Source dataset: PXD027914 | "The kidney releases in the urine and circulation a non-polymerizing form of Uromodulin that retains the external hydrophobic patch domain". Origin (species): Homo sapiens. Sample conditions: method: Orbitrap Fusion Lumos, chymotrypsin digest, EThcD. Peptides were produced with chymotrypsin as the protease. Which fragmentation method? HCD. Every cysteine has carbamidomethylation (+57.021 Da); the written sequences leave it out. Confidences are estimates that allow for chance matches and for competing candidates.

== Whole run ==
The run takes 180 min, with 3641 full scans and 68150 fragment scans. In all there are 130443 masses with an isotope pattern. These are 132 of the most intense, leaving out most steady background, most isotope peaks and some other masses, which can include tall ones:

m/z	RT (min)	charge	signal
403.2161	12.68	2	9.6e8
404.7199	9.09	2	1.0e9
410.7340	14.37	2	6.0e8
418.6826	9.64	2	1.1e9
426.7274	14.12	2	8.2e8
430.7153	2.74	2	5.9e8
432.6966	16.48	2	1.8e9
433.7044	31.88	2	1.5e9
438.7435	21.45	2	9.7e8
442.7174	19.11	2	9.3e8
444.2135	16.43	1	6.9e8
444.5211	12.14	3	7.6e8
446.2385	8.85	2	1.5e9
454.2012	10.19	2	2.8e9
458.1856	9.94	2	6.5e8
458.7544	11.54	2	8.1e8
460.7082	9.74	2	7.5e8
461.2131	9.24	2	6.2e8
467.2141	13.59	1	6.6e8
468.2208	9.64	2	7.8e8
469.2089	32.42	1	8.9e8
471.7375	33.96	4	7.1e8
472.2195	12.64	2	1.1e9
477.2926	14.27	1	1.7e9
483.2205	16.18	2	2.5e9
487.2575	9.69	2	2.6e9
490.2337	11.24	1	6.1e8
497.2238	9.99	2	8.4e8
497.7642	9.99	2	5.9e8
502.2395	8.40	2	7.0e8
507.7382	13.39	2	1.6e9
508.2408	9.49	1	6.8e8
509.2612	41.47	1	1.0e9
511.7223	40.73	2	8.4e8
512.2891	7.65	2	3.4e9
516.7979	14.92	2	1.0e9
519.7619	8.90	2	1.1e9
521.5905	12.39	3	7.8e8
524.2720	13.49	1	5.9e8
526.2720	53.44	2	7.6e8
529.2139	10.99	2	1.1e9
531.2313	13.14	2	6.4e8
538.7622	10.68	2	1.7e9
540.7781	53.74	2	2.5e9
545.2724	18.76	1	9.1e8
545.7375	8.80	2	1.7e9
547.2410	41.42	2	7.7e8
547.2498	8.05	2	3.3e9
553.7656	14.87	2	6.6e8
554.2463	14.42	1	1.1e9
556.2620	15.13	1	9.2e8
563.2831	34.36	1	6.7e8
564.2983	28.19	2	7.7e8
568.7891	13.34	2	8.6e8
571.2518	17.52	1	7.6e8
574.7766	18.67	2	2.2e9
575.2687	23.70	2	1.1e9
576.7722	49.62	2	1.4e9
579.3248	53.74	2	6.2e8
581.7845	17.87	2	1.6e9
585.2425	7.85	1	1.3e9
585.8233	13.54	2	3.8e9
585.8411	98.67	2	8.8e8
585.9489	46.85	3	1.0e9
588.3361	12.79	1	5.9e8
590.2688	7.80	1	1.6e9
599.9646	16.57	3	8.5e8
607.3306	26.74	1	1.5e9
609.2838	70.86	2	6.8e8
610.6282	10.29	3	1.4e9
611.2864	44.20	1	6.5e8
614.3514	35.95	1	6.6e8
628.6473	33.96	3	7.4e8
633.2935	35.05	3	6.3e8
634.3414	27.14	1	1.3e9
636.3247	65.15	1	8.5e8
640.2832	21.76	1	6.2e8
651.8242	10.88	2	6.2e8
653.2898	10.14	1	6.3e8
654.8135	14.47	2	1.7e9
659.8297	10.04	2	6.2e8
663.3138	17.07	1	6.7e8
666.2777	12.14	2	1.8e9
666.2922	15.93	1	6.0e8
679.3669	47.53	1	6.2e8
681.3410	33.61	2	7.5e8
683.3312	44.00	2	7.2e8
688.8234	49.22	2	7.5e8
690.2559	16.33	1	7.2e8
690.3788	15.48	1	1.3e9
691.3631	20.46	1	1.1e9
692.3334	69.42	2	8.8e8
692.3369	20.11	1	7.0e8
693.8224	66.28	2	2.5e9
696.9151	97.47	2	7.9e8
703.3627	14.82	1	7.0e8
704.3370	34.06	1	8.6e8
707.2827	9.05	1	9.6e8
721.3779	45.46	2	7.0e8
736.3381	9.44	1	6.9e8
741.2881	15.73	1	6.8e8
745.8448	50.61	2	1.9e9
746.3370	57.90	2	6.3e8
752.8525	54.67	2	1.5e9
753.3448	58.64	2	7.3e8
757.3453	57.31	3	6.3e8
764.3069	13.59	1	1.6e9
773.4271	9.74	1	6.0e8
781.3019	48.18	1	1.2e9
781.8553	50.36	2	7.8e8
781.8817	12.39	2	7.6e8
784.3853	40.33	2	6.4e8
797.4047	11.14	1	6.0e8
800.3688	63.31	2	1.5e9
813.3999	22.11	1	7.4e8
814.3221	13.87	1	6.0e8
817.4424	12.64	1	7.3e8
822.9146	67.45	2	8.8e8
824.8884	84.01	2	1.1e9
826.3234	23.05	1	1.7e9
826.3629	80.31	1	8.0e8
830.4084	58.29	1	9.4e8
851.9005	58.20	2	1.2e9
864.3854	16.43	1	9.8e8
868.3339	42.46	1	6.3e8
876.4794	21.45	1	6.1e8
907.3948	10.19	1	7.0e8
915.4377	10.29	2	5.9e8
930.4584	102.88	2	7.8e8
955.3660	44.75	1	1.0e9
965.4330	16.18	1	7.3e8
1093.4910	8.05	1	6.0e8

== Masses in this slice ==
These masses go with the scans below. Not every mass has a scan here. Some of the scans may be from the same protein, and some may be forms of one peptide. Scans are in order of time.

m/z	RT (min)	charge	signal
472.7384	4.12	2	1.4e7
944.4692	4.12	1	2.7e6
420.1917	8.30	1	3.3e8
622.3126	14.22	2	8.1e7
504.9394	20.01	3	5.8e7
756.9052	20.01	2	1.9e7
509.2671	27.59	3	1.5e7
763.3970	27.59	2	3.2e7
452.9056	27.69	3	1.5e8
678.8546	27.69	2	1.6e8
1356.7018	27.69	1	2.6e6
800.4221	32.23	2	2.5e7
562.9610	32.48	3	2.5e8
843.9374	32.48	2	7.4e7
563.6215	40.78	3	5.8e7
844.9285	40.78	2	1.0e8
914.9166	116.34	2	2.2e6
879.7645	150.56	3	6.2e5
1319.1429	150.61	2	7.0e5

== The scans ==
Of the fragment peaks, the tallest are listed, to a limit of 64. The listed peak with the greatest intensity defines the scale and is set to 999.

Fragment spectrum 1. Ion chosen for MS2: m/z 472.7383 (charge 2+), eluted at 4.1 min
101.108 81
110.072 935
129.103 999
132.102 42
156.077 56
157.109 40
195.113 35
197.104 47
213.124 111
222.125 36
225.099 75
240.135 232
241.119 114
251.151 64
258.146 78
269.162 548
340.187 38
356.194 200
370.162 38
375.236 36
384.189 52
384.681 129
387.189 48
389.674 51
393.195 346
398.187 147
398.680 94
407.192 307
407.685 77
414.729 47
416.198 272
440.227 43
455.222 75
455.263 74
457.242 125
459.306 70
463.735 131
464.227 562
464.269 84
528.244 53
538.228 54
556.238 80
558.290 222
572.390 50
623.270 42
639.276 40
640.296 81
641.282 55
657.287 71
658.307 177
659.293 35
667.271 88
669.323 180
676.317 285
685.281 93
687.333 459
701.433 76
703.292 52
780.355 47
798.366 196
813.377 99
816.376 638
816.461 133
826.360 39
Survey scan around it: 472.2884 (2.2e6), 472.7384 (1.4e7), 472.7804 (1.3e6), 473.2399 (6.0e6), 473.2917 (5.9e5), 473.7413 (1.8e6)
Labelled peaks: 132.102 (y1 +L) | 269.162 (y2 +H) | 356.194 (y3 +S) | 457.242 (y4 +T) | 558.290 (y5 +T) | 687.333 (y6 +E) | 816.376 (y7 +E) | 258.146 (b2 +KE) | 387.189 (b3 +E) | 676.317 (b6 +TTS) | 813.377 (b7 +H) | 407.192 (b7^2) | 251.151 (y2-18) | 669.323 (y6-18) | 798.366 (y7-18) | 240.135 (b2-18) | 241.119 (b2-17) | 370.162 (b3-17) | 658.307 (b6-18) | 659.293 (b6-17) | 398.187 (b7-18^2) | 398.680 (b7-17^2) | 101.108 (a1) | 463.735 (prec-18^2) | 464.227 (prec-17^2) | 197.104 (int. SH-28) | 225.099 (int. SH) | 110.072 (imm H)
Proposed sequence: KEETTSHL
Reliability: 99%

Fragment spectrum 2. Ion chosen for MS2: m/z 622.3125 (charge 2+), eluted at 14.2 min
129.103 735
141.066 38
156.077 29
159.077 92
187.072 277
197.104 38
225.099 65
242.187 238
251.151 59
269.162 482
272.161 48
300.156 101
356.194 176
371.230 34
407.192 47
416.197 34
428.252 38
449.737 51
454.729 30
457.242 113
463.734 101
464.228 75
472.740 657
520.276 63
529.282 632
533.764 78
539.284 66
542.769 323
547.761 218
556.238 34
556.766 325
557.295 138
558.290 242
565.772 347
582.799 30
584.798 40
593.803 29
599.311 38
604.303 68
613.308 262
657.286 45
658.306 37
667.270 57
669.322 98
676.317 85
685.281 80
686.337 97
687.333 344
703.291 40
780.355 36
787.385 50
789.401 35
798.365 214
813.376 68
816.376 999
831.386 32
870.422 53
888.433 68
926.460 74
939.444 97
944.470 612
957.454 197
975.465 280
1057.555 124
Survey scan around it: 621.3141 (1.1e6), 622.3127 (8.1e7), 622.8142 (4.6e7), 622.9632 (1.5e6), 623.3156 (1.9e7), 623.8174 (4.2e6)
Against scan 1, this peptide measures about 299.15 Da heavier. The peaks in common include that scan's y2, y3, y4, y5, y6 and y7. Moved by the same mass, divided by the ion's charge: scan 1's b2 to 557.295 (b5 here), b3 to 686.337 (b6 here), b6 to 975.465 (b9 here), b7^2 to 556.766 (b10^2 here).
Labelled peaks: 269.162 (y2 +HL) | 356.194 (y3 +S) | 457.242 (y4 +T) | 558.290 (y5 +T) | 687.333 (y6 +E) | 816.376 (y7 +E) | 944.470 (y8 +K) | 472.740 (y8^2) | 1057.555 (y9 +I) | 529.282 (y9^2) | 593.803 (y10^2 +E) | 187.072 (b2 +GE) | 300.156 (b3 +I) | 428.252 (b4 +K) | 557.295 (b5 +E) | 686.337 (b6 +E) | 787.385 (b7 +T) | 888.433 (b8 +T) | 975.465 (b9 +S) | 556.766 (b10^2 +H) | 251.151 (y2-18) | 669.322 (y6-18) | 798.365 (y7-18) | 926.460 (y8-18) | 463.734 (y8-18^2) | 464.228 (y8-17^2) | 520.276 (y9-18^2) | 584.798 (y10-18^2) | 539.284 (b5-18) | 870.422 (b8-18) | 957.454 (b9-18) | 547.761 (b10-18^2) | 159.077 (a2) | 272.161 (a3) | 613.308 (prec-18^2) | 197.104 (int. SH-28) | 225.099 (int. SH) | 242.187 (int. IK) | 371.230 (int. EIK)
Proposed sequence: GEIKEETTSHL
Reliability: 99%

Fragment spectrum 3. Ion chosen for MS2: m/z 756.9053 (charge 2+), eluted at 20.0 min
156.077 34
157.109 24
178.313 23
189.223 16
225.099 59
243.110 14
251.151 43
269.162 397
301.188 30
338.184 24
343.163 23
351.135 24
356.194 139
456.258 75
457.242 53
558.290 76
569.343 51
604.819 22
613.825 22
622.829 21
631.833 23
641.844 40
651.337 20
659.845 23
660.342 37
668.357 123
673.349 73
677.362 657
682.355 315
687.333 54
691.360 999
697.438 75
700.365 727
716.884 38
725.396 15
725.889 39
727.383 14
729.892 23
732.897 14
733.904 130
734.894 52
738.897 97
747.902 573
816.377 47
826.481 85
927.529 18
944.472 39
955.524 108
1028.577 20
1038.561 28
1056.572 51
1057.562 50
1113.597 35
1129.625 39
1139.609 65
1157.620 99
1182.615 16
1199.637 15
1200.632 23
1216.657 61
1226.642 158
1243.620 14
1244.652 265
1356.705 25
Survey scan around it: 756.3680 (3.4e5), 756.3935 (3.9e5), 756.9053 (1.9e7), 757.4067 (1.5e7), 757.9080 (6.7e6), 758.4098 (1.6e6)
Against scan 2, the neutral mass is about 269.19 Da heavier. The peaks in common include scan 2's y2, y3, y4, y5, y6, y7, y8 and y9. Shifted by that mass: scan 2's b2 to 456.258 (b4 here), b3 to 569.343 (b5 here), b4 to 697.438 (b6 here), b5 to 826.481 (b7 here), b6 to 955.524 (b8 here).
Labelled peaks: 269.162 (y2 +HL) | 356.194 (y3 +S) | 457.242 (y4 +T) | 558.290 (y5 +T) | 687.333 (y6 +E) | 816.377 (y7 +E) | 944.472 (y8 +K) | 1057.562 (y9 +I) | 1243.620 (y11 +GE) | 1356.705 (y12 +I) | 456.258 (b4) | 569.343 (b5 +I) | 697.438 (b6 +K) | 826.481 (b7 +E) | 955.524 (b8 +E) | 1056.572 (b9 +T) | 1157.620 (b10 +T) | 1244.652 (b11 +S) | 622.829 (b11^2) | 691.360 (b12^2 +H) | 251.151 (y2-18) | 338.184 (y3-18) | 1038.561 (b9-18) | 1139.609 (b10-18) | 1226.642 (b11-18) | 613.825 (b11-18^2) | 682.355 (b12-18^2) | 927.529 (a8) | 1028.577 (a9) | 1129.625 (a10) | 1216.657 (a11) | 747.902 (prec-18^2) | 225.099 (int. SH)
Proposed sequence: RIGEIKEETTSHL
Reliability: 99%

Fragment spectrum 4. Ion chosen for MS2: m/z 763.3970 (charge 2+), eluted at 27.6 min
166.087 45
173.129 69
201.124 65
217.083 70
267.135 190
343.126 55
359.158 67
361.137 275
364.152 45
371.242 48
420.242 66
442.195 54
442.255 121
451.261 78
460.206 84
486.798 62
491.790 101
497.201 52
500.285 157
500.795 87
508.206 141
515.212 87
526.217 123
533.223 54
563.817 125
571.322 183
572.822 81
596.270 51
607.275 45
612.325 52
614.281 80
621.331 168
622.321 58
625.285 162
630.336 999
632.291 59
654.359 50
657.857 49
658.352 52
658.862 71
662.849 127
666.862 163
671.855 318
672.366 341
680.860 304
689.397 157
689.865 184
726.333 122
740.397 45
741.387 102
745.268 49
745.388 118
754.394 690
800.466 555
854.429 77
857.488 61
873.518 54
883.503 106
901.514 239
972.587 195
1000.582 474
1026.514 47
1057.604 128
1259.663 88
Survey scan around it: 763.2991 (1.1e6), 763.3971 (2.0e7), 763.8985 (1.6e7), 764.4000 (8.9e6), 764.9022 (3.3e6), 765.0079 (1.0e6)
Labelled peaks: 166.087 (y1 +F) | 267.135 (y2 +T) | 526.217 (y5 +GSD) | 625.285 (y6 +V) | 726.333 (y7 +T) | 854.429 (y8 +K) | 1026.514 (y10 +AT) | 371.242 (b3 +RIT) | 500.285 (b4 +E) | 571.322 (b5 +A) | 672.366 (b6 +T) | 800.466 (b7 +K) | 901.514 (b8 +T) | 451.261 (b8^2) | 1000.582 (b9 +V) | 500.795 (b9^2) | 1057.604 (b10 +G) | 572.822 (b11^2 +S) | 1259.663 (b12 +D) | 630.336 (b12^2) | 680.860 (b13^2 +T) | 364.152 (y3-18) | 508.206 (y5-18) | 607.275 (y6-18) | 654.359 (b6-18) | 883.503 (b8-18) | 442.255 (b8-18^2) | 491.790 (b9-18^2) | 563.817 (b11-18^2) | 621.331 (b12-18^2) | 671.855 (b13-18^2) | 873.518 (a8) | 972.587 (a9) | 754.394 (prec-18^2) | 173.129 (int. TV-28) | 201.124 (int. TV) | 217.083 (int. DT) | 359.158 (int. VGSD) | 361.137 (int. GSDT)
Proposed sequence: RITEATKTVGSDTF
Reliability: 99%

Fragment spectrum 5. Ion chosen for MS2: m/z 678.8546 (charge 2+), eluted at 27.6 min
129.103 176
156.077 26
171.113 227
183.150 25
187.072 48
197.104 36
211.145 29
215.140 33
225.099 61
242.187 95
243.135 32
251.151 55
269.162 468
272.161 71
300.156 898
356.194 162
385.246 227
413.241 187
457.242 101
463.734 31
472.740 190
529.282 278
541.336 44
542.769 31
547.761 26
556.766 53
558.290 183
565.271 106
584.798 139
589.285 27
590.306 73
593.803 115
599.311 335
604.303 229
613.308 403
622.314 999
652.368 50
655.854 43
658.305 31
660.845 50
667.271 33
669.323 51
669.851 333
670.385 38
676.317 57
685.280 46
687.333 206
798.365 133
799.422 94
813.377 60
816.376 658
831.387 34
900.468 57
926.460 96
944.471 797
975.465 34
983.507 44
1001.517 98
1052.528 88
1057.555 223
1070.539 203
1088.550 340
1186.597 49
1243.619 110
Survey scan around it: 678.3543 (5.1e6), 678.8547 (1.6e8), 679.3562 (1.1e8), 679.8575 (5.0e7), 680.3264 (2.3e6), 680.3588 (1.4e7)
Relative to scan 2, the neutral mass is about 113.08 Da heavier. Recurring here: that scan's y5, y6, y7, y8, y8^2, y9, y9^2 and y10^2. Shifted by that mass: scan 2's b2 to 300.156 (b3 here), b3 to 413.241 (b4 here), b4 to 541.336 (b5 here), b5 to 670.385 (b6 here), b6 to 799.422 (b7 here).
Labelled peaks: 269.162 (y2 +HL) | 356.194 (y3 +S) | 457.242 (y4 +T) | 558.290 (y5 +T) | 687.333 (y6 +E) | 816.376 (y7 +E) | 944.471 (y8 +K) | 472.740 (y8^2) | 1057.555 (y9 +I) | 529.282 (y9^2) | 1186.597 (y10 +E) | 593.803 (y10^2) | 1243.619 (y11 +G) | 622.314 (y11^2) | 171.113 (b2 +IG) | 300.156 (b3 +E) | 413.241 (b4 +I) | 541.336 (b5 +K) | 670.385 (b6 +E) | 799.422 (b7 +E) | 900.468 (b8 +T) | 1001.517 (b9 +T) | 1088.550 (b10 +S) | 613.308 (b11^2 +H) | 251.151 (y2-18) | 669.323 (y6-18) | 798.365 (y7-18) | 926.460 (y8-18) | 463.734 (y8-18^2) | 584.798 (y10-18^2) | 652.368 (b6-18) | 983.507 (b9-18) | 1070.539 (b10-18) | 604.303 (b11-18^2) | 272.161 (a3) | 385.246 (a4) | 669.851 (prec-18^2) | 187.072 (int. GE) | 197.104 (int. SH-28) | 215.140 (int. EI-28) | 225.099 (int. SH) | 242.187 (int. IK) | 243.135 (int. EI)
Proposed sequence: IGEIKEETTSHL
Reliability: 99%

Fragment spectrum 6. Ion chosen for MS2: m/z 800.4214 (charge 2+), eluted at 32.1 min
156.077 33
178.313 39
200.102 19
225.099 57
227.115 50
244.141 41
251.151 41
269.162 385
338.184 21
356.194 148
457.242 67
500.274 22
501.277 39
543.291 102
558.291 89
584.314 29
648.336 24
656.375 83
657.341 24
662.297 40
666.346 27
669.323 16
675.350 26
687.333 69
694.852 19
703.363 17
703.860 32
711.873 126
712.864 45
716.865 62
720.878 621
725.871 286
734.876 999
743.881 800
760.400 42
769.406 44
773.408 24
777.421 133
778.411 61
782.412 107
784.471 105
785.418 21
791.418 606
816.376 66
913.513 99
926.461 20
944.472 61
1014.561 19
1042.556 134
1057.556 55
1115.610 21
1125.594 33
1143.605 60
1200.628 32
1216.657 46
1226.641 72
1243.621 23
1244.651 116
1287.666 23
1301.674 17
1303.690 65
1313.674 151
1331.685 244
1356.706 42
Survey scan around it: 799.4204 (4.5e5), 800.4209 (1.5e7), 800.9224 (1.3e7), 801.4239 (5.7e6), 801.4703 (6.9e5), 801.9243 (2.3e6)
Compared with scan 3, this peptide measures about 87.03 Da heavier. Recurring here: that scan's y4, y5, y6, y7, y8, y9, y11 and y12. Moved by the same mass: scan 3's b4 to 543.291 (b5 here), b5 to 656.375 (b6 here), b6 to 784.471 (b7 here), b7 to 913.513 (b8 here), b8 to 1042.556 (b9 here).
Labelled peaks: 269.162 (y2 +HL) | 356.194 (y3 +S) | 457.242 (y4 +T) | 558.291 (y5 +T) | 687.333 (y6 +E) | 816.376 (y7 +E) | 944.472 (y8 +K) | 1057.556 (y9 +I) | 1243.621 (y11 +GE) | 1356.706 (y12 +I) | 244.141 (b2 +SR) | 543.291 (b5 +IGE) | 656.375 (b6 +I) | 784.471 (b7 +K) | 913.513 (b8 +E) | 1042.556 (b9 +E) | 1143.605 (b10 +T) | 1244.651 (b11 +T) | 1331.685 (b12 +S) | 666.346 (b12^2) | 734.876 (b13^2 +H) | 251.151 (y2-18) | 338.184 (y3-18) | 669.323 (y6-18) | 926.461 (y8-18) | 227.115 (b2-17) | 1125.594 (b10-18) | 1226.641 (b11-18) | 1313.674 (b12-18) | 657.341 (b12-18^2) | 725.871 (b13-18^2) | 1014.561 (a9) | 1115.610 (a10) | 1216.657 (a11) | 1303.690 (a12) | 791.418 (prec-18^2) | 225.099 (int. SH) | 500.274 (int. EIKE)
Proposed sequence: SRIGEIKEETTSHL
Reliability: 99%

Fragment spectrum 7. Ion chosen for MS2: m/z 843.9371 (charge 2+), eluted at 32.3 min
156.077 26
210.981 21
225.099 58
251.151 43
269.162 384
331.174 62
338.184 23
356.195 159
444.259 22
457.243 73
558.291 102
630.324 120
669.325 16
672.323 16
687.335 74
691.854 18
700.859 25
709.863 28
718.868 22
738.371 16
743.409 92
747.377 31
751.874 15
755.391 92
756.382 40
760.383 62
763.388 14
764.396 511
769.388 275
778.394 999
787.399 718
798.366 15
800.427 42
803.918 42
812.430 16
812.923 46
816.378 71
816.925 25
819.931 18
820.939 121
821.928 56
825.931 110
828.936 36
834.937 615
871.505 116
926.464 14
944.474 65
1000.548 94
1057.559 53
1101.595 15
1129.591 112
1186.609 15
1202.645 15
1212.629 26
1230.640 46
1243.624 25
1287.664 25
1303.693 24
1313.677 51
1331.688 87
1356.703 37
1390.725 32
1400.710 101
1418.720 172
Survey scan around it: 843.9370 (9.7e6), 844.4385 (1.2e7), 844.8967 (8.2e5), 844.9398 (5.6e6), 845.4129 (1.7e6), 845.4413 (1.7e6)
Against scan 6, this peptide measures about 87.03 Da heavier. Shared peaks include scan 6's y4, y5, y6, y7, y8, y9, y11 and y12. Moved by the same mass: that scan's b2 to 331.174 (b3 here), b5 to 630.324 (b6 here), b6 to 743.409 (b7 here), b7 to 871.505 (b8 here), b8 to 1000.548 (b9 here).
Labelled peaks: 269.162 (y2 +HL) | 356.195 (y3 +S) | 457.243 (y4 +T) | 558.291 (y5 +T) | 687.335 (y6 +E) | 816.378 (y7 +E) | 944.474 (y8 +K) | 1057.559 (y9 +I) | 1186.609 (y10 +E) | 1243.624 (y11 +G) | 1356.703 (y12 +I) | 800.427 (y14^2 +SR) | 331.174 (b3 +SSR) | 444.259 (b4 +I) | 630.324 (b6 +GE) | 743.409 (b7 +I) | 871.505 (b8 +K) | 1000.548 (b9 +E) | 1129.591 (b10 +E) | 1230.640 (b11 +T) | 1331.688 (b12 +T) | 1418.720 (b13 +S) | 709.863 (b13^2) | 778.394 (b14^2 +H) | 251.151 (y2-18) | 338.184 (y3-18) | 669.325 (y6-18) | 798.366 (y7-18) | 926.464 (y8-18) | 1212.629 (b11-18) | 1313.677 (b12-18) | 1400.710 (b13-18) | 700.859 (b13-18^2) | 769.388 (b14-18^2) | 1101.595 (a10) | 1202.645 (a11) | 1303.693 (a12) | 1390.725 (a13) | 834.937 (prec-18^2) | 225.099 (int. SH)
Proposed sequence: SSRIGEIKEETTSHL
Reliability: 99%

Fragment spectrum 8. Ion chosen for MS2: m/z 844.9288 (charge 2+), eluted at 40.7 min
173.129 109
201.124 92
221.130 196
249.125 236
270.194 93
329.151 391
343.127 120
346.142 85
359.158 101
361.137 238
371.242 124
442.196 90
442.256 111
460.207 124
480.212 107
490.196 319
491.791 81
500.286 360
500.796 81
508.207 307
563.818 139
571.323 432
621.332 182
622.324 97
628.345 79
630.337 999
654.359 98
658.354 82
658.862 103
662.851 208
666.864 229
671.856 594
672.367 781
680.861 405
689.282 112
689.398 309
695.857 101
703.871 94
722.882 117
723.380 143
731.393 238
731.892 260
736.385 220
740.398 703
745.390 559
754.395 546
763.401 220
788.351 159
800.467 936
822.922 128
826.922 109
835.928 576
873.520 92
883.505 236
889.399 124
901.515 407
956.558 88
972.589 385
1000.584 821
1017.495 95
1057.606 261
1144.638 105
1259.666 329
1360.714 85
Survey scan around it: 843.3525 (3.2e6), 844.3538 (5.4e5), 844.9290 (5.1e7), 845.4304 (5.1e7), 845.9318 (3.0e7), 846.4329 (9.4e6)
Compared with scan 4, this peptide measures about 163.06 Da heavier. Shared peaks include scan 4's b7, b8, b9, b9^2, b10, b12, b12^2 and b13^2. Moved by the same mass: that scan's y1 to 329.151 (y2 here), y5 to 689.282 (y6 here), y6 to 788.351 (y7 here), y7 to 889.399 (y8 here), y8 to 1017.495 (y9 here).
Labelled peaks: 329.151 (y2 +FY) | 689.282 (y6) | 788.351 (y7 +V) | 889.399 (y8 +T) | 1017.495 (y9 +K) | 270.194 (b2 +RI) | 371.242 (b3 +T) | 500.286 (b4 +E) | 571.323 (b5 +A) | 672.367 (b6 +T) | 800.467 (b7 +K) | 901.515 (b8 +T) | 1000.584 (b9 +V) | 500.796 (b9^2) | 1057.606 (b10 +G) | 1144.638 (b11 +S) | 1259.666 (b12 +D) | 630.337 (b12^2) | 1360.714 (b13 +T) | 680.861 (b13^2) | 754.395 (b14^2 +F) | 654.359 (b6-18) | 883.505 (b8-18) | 442.256 (b8-18^2) | 491.791 (b9-18^2) | 563.818 (b11-18^2) | 621.332 (b12-18^2) | 671.856 (b13-18^2) | 745.390 (b14-18^2) | 873.520 (a8) | 972.589 (a9) | 835.928 (prec-18^2) | 173.129 (int. TV-28) | 201.124 (int. TV) | 221.130 (int. TF-28) | 249.125 (int. TF) | 359.158 (int. VGSD) | 361.137 (int. GSDT)
Proposed sequence: RITEATKTVGSDTFY
Reliability: 99%

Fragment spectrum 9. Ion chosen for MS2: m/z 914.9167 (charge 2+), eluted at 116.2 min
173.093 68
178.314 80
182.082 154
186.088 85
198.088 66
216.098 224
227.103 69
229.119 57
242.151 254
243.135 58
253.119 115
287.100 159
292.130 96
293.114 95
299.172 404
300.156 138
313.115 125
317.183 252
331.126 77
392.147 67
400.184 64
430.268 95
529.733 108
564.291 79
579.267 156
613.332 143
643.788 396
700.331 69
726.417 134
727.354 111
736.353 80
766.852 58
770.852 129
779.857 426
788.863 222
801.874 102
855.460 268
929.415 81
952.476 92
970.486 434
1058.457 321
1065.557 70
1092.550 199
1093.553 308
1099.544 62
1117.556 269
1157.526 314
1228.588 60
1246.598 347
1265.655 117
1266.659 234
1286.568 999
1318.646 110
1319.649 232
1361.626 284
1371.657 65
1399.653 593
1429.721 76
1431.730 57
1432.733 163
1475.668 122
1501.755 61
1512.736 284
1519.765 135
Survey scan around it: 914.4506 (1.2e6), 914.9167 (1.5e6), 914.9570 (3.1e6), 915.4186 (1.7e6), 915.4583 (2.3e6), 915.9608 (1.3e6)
Labelled peaks: 182.082 (y1 +Y) | 253.119 (y2 +A) | 243.135 (b2 +EL) | 613.332 (b5 +RVD) | 726.417 (b6 +L) | 855.460 (b7 +E) | 970.486 (b8 +D) | 1117.556 (b9 +F) | 1246.598 (b10 +E) | 1361.626 (b11 +N(+0.98)) | 1475.668 (b12 +N) | 788.863 (b13^2 +T) | 952.476 (b8-18) | 1099.544 (b9-18) | 1228.588 (b10-18) | 779.857 (b13-18^2) | 313.115 (int. N(+0.98)NT-18) | 331.126 (int. N(+0.98)NT) | 392.147 (int. EDF)
Proposed sequence: ELRVDLEDFEN(+0.98)NTAY
Reliability: 95%

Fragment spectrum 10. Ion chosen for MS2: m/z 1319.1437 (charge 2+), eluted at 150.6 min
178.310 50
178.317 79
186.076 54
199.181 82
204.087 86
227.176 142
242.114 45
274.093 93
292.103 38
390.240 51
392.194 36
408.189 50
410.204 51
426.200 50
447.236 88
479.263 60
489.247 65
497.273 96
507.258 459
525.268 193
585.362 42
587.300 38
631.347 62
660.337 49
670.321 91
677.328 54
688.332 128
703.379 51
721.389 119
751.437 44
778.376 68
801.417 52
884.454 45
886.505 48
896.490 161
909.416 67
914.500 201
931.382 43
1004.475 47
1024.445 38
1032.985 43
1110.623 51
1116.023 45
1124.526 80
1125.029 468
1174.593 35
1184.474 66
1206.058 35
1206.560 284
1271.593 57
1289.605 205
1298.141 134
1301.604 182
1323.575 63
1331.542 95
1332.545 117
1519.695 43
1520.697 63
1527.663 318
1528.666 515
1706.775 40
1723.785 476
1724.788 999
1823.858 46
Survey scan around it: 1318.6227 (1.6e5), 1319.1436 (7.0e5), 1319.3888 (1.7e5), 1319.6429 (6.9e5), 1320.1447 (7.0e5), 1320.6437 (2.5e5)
Labelled peaks: 447.236 (y4) | 677.328 (y6 +TE) | 778.376 (y7 +T) | 909.416 (y8 +M) | 1024.445 (y9 +D) | 1184.474 (y10 +C) | 1331.542 (y11 +F) | 1527.663 (y13 +PV) | 1723.785 (y15 +PV) | 1124.526 (y21^2) | 1206.058 (y22^2 +Y) | 227.176 (b2 +LI) | 390.240 (b3 +Y) | 631.347 (b6 +PSG) | 914.500 (b9 +PSV) | 1110.623 (b11 +PV) | 1116.023 (y21-17^2) | 896.490 (b9-18) | 199.181 (a2) | 886.505 (a9) | 242.114 (int. PSG) | 426.200 (int. PSGPS) | 525.268 (int. PSGPSV) | 1332.545 (y11 13C) | 1528.666 (y13 13C)
Proposed sequence: LIYPSGPSVPVPVFCDMTTEGGKW
Reliability: 99%

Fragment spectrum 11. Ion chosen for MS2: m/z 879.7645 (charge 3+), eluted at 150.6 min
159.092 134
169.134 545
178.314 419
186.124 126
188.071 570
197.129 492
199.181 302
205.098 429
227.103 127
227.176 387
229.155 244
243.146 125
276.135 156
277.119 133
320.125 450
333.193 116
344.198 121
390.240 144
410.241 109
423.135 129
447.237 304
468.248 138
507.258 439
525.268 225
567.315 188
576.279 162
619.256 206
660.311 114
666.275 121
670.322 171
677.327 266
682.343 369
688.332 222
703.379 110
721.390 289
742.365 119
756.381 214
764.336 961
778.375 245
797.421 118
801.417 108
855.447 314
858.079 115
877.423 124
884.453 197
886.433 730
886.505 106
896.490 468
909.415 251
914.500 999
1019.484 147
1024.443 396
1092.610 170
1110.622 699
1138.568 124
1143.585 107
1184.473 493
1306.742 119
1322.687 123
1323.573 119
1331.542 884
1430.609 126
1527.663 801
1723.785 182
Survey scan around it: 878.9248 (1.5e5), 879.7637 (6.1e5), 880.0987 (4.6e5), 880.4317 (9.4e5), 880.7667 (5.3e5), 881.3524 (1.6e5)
The same neutral mass as scan 10, in a different charge state and at about the same time. The peaks in common include scan 10's y6, y7, y8, y9, y10, y11, y13 and y15.
Labelled peaks: 205.098 (y1 +W) | 333.193 (y2 +K) | 447.237 (y4 +GG) | 576.279 (y5 +E) | 677.327 (y6 +T) | 778.375 (y7 +T) | 909.415 (y8 +M) | 1024.443 (y9 +D) | 1184.473 (y10 +C) | 1331.542 (y11 +F) | 666.275 (y11^2) | 1430.609 (y12 +V) | 1527.663 (y13 +P) | 764.336 (y13^2) | 1723.785 (y15 +PV) | 227.176 (b2 +LI) | 390.240 (b3 +Y) | 914.500 (b9) | 1110.622 (b11 +PV) | 1306.742 (b13 +PV) | 797.421 (b8-18) | 896.490 (b9-18) | 1092.610 (b11-18) | 199.181 (a2) | 886.505 (a9) | 169.134 (int. VP-28) | 186.124 (int. GK) | 197.129 (int. VP) | 243.146 (int. GGK) | 344.198 (int. PVF) | 423.135 (int. FCD) | 525.268 (int. PSGPSV) | 619.256 (int. PVFCD) | 159.092 (imm W)
Proposed sequence: LIYPSGPSVPVPVFCDMTTEGGKW
Reliability: 99%

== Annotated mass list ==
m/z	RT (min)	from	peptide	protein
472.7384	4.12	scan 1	KEETTSHL	a variant or close relative of KNG1
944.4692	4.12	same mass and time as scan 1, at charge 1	KEETTSHL	a variant or close relative of KNG1
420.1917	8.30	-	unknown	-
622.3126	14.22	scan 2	GEIKEETTSHL	a variant or close relative of KNG1
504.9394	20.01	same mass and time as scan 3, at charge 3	RIGEIKEETTSHL	a variant or close relative of KNG1
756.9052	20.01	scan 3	RIGEIKEETTSHL	a variant or close relative of KNG1
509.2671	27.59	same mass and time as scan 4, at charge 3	RITEATKTVGSDTF	KNG1
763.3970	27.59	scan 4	RITEATKTVGSDTF	KNG1
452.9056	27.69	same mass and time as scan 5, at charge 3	IGEIKEETTSHL	a variant or close relative of KNG1
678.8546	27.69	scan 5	IGEIKEETTSHL	a variant or close relative of KNG1
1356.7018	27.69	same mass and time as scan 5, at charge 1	IGEIKEETTSHL	a variant or close relative of KNG1
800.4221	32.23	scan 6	SRIGEIKEETTSHL	a variant or close relative of KNG1
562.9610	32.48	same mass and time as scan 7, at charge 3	SSRIGEIKEETTSHL	a variant or close relative of KNG1
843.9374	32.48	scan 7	SSRIGEIKEETTSHL	a variant or close relative of KNG1
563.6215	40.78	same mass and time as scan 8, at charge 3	RITEATKTVGSDTFY	KNG1
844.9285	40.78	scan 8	RITEATKTVGSDTFY	KNG1
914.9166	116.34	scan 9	ELRVDLEDFEN(+0.98)NTAY	MFAP4
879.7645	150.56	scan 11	LIYPSGPSVPVPVFCDMTTEGGKW	MFAP4
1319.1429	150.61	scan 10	LIYPSGPSVPVPVFCDMTTEGGKW	MFAP4

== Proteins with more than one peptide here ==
- Scans 1, 2, 3, 4, 5, 6, 7 and 8: 8 peptides of Kininogen-1 (KNG1, P01042) or of its close relatives.
- Scans 9, 10 and 11: 2 peptides of Microfibril-associated glycoprotein 4 (MFAP4, P55083). These scans cover residues 56-79 and 127-141 of its 255 residues.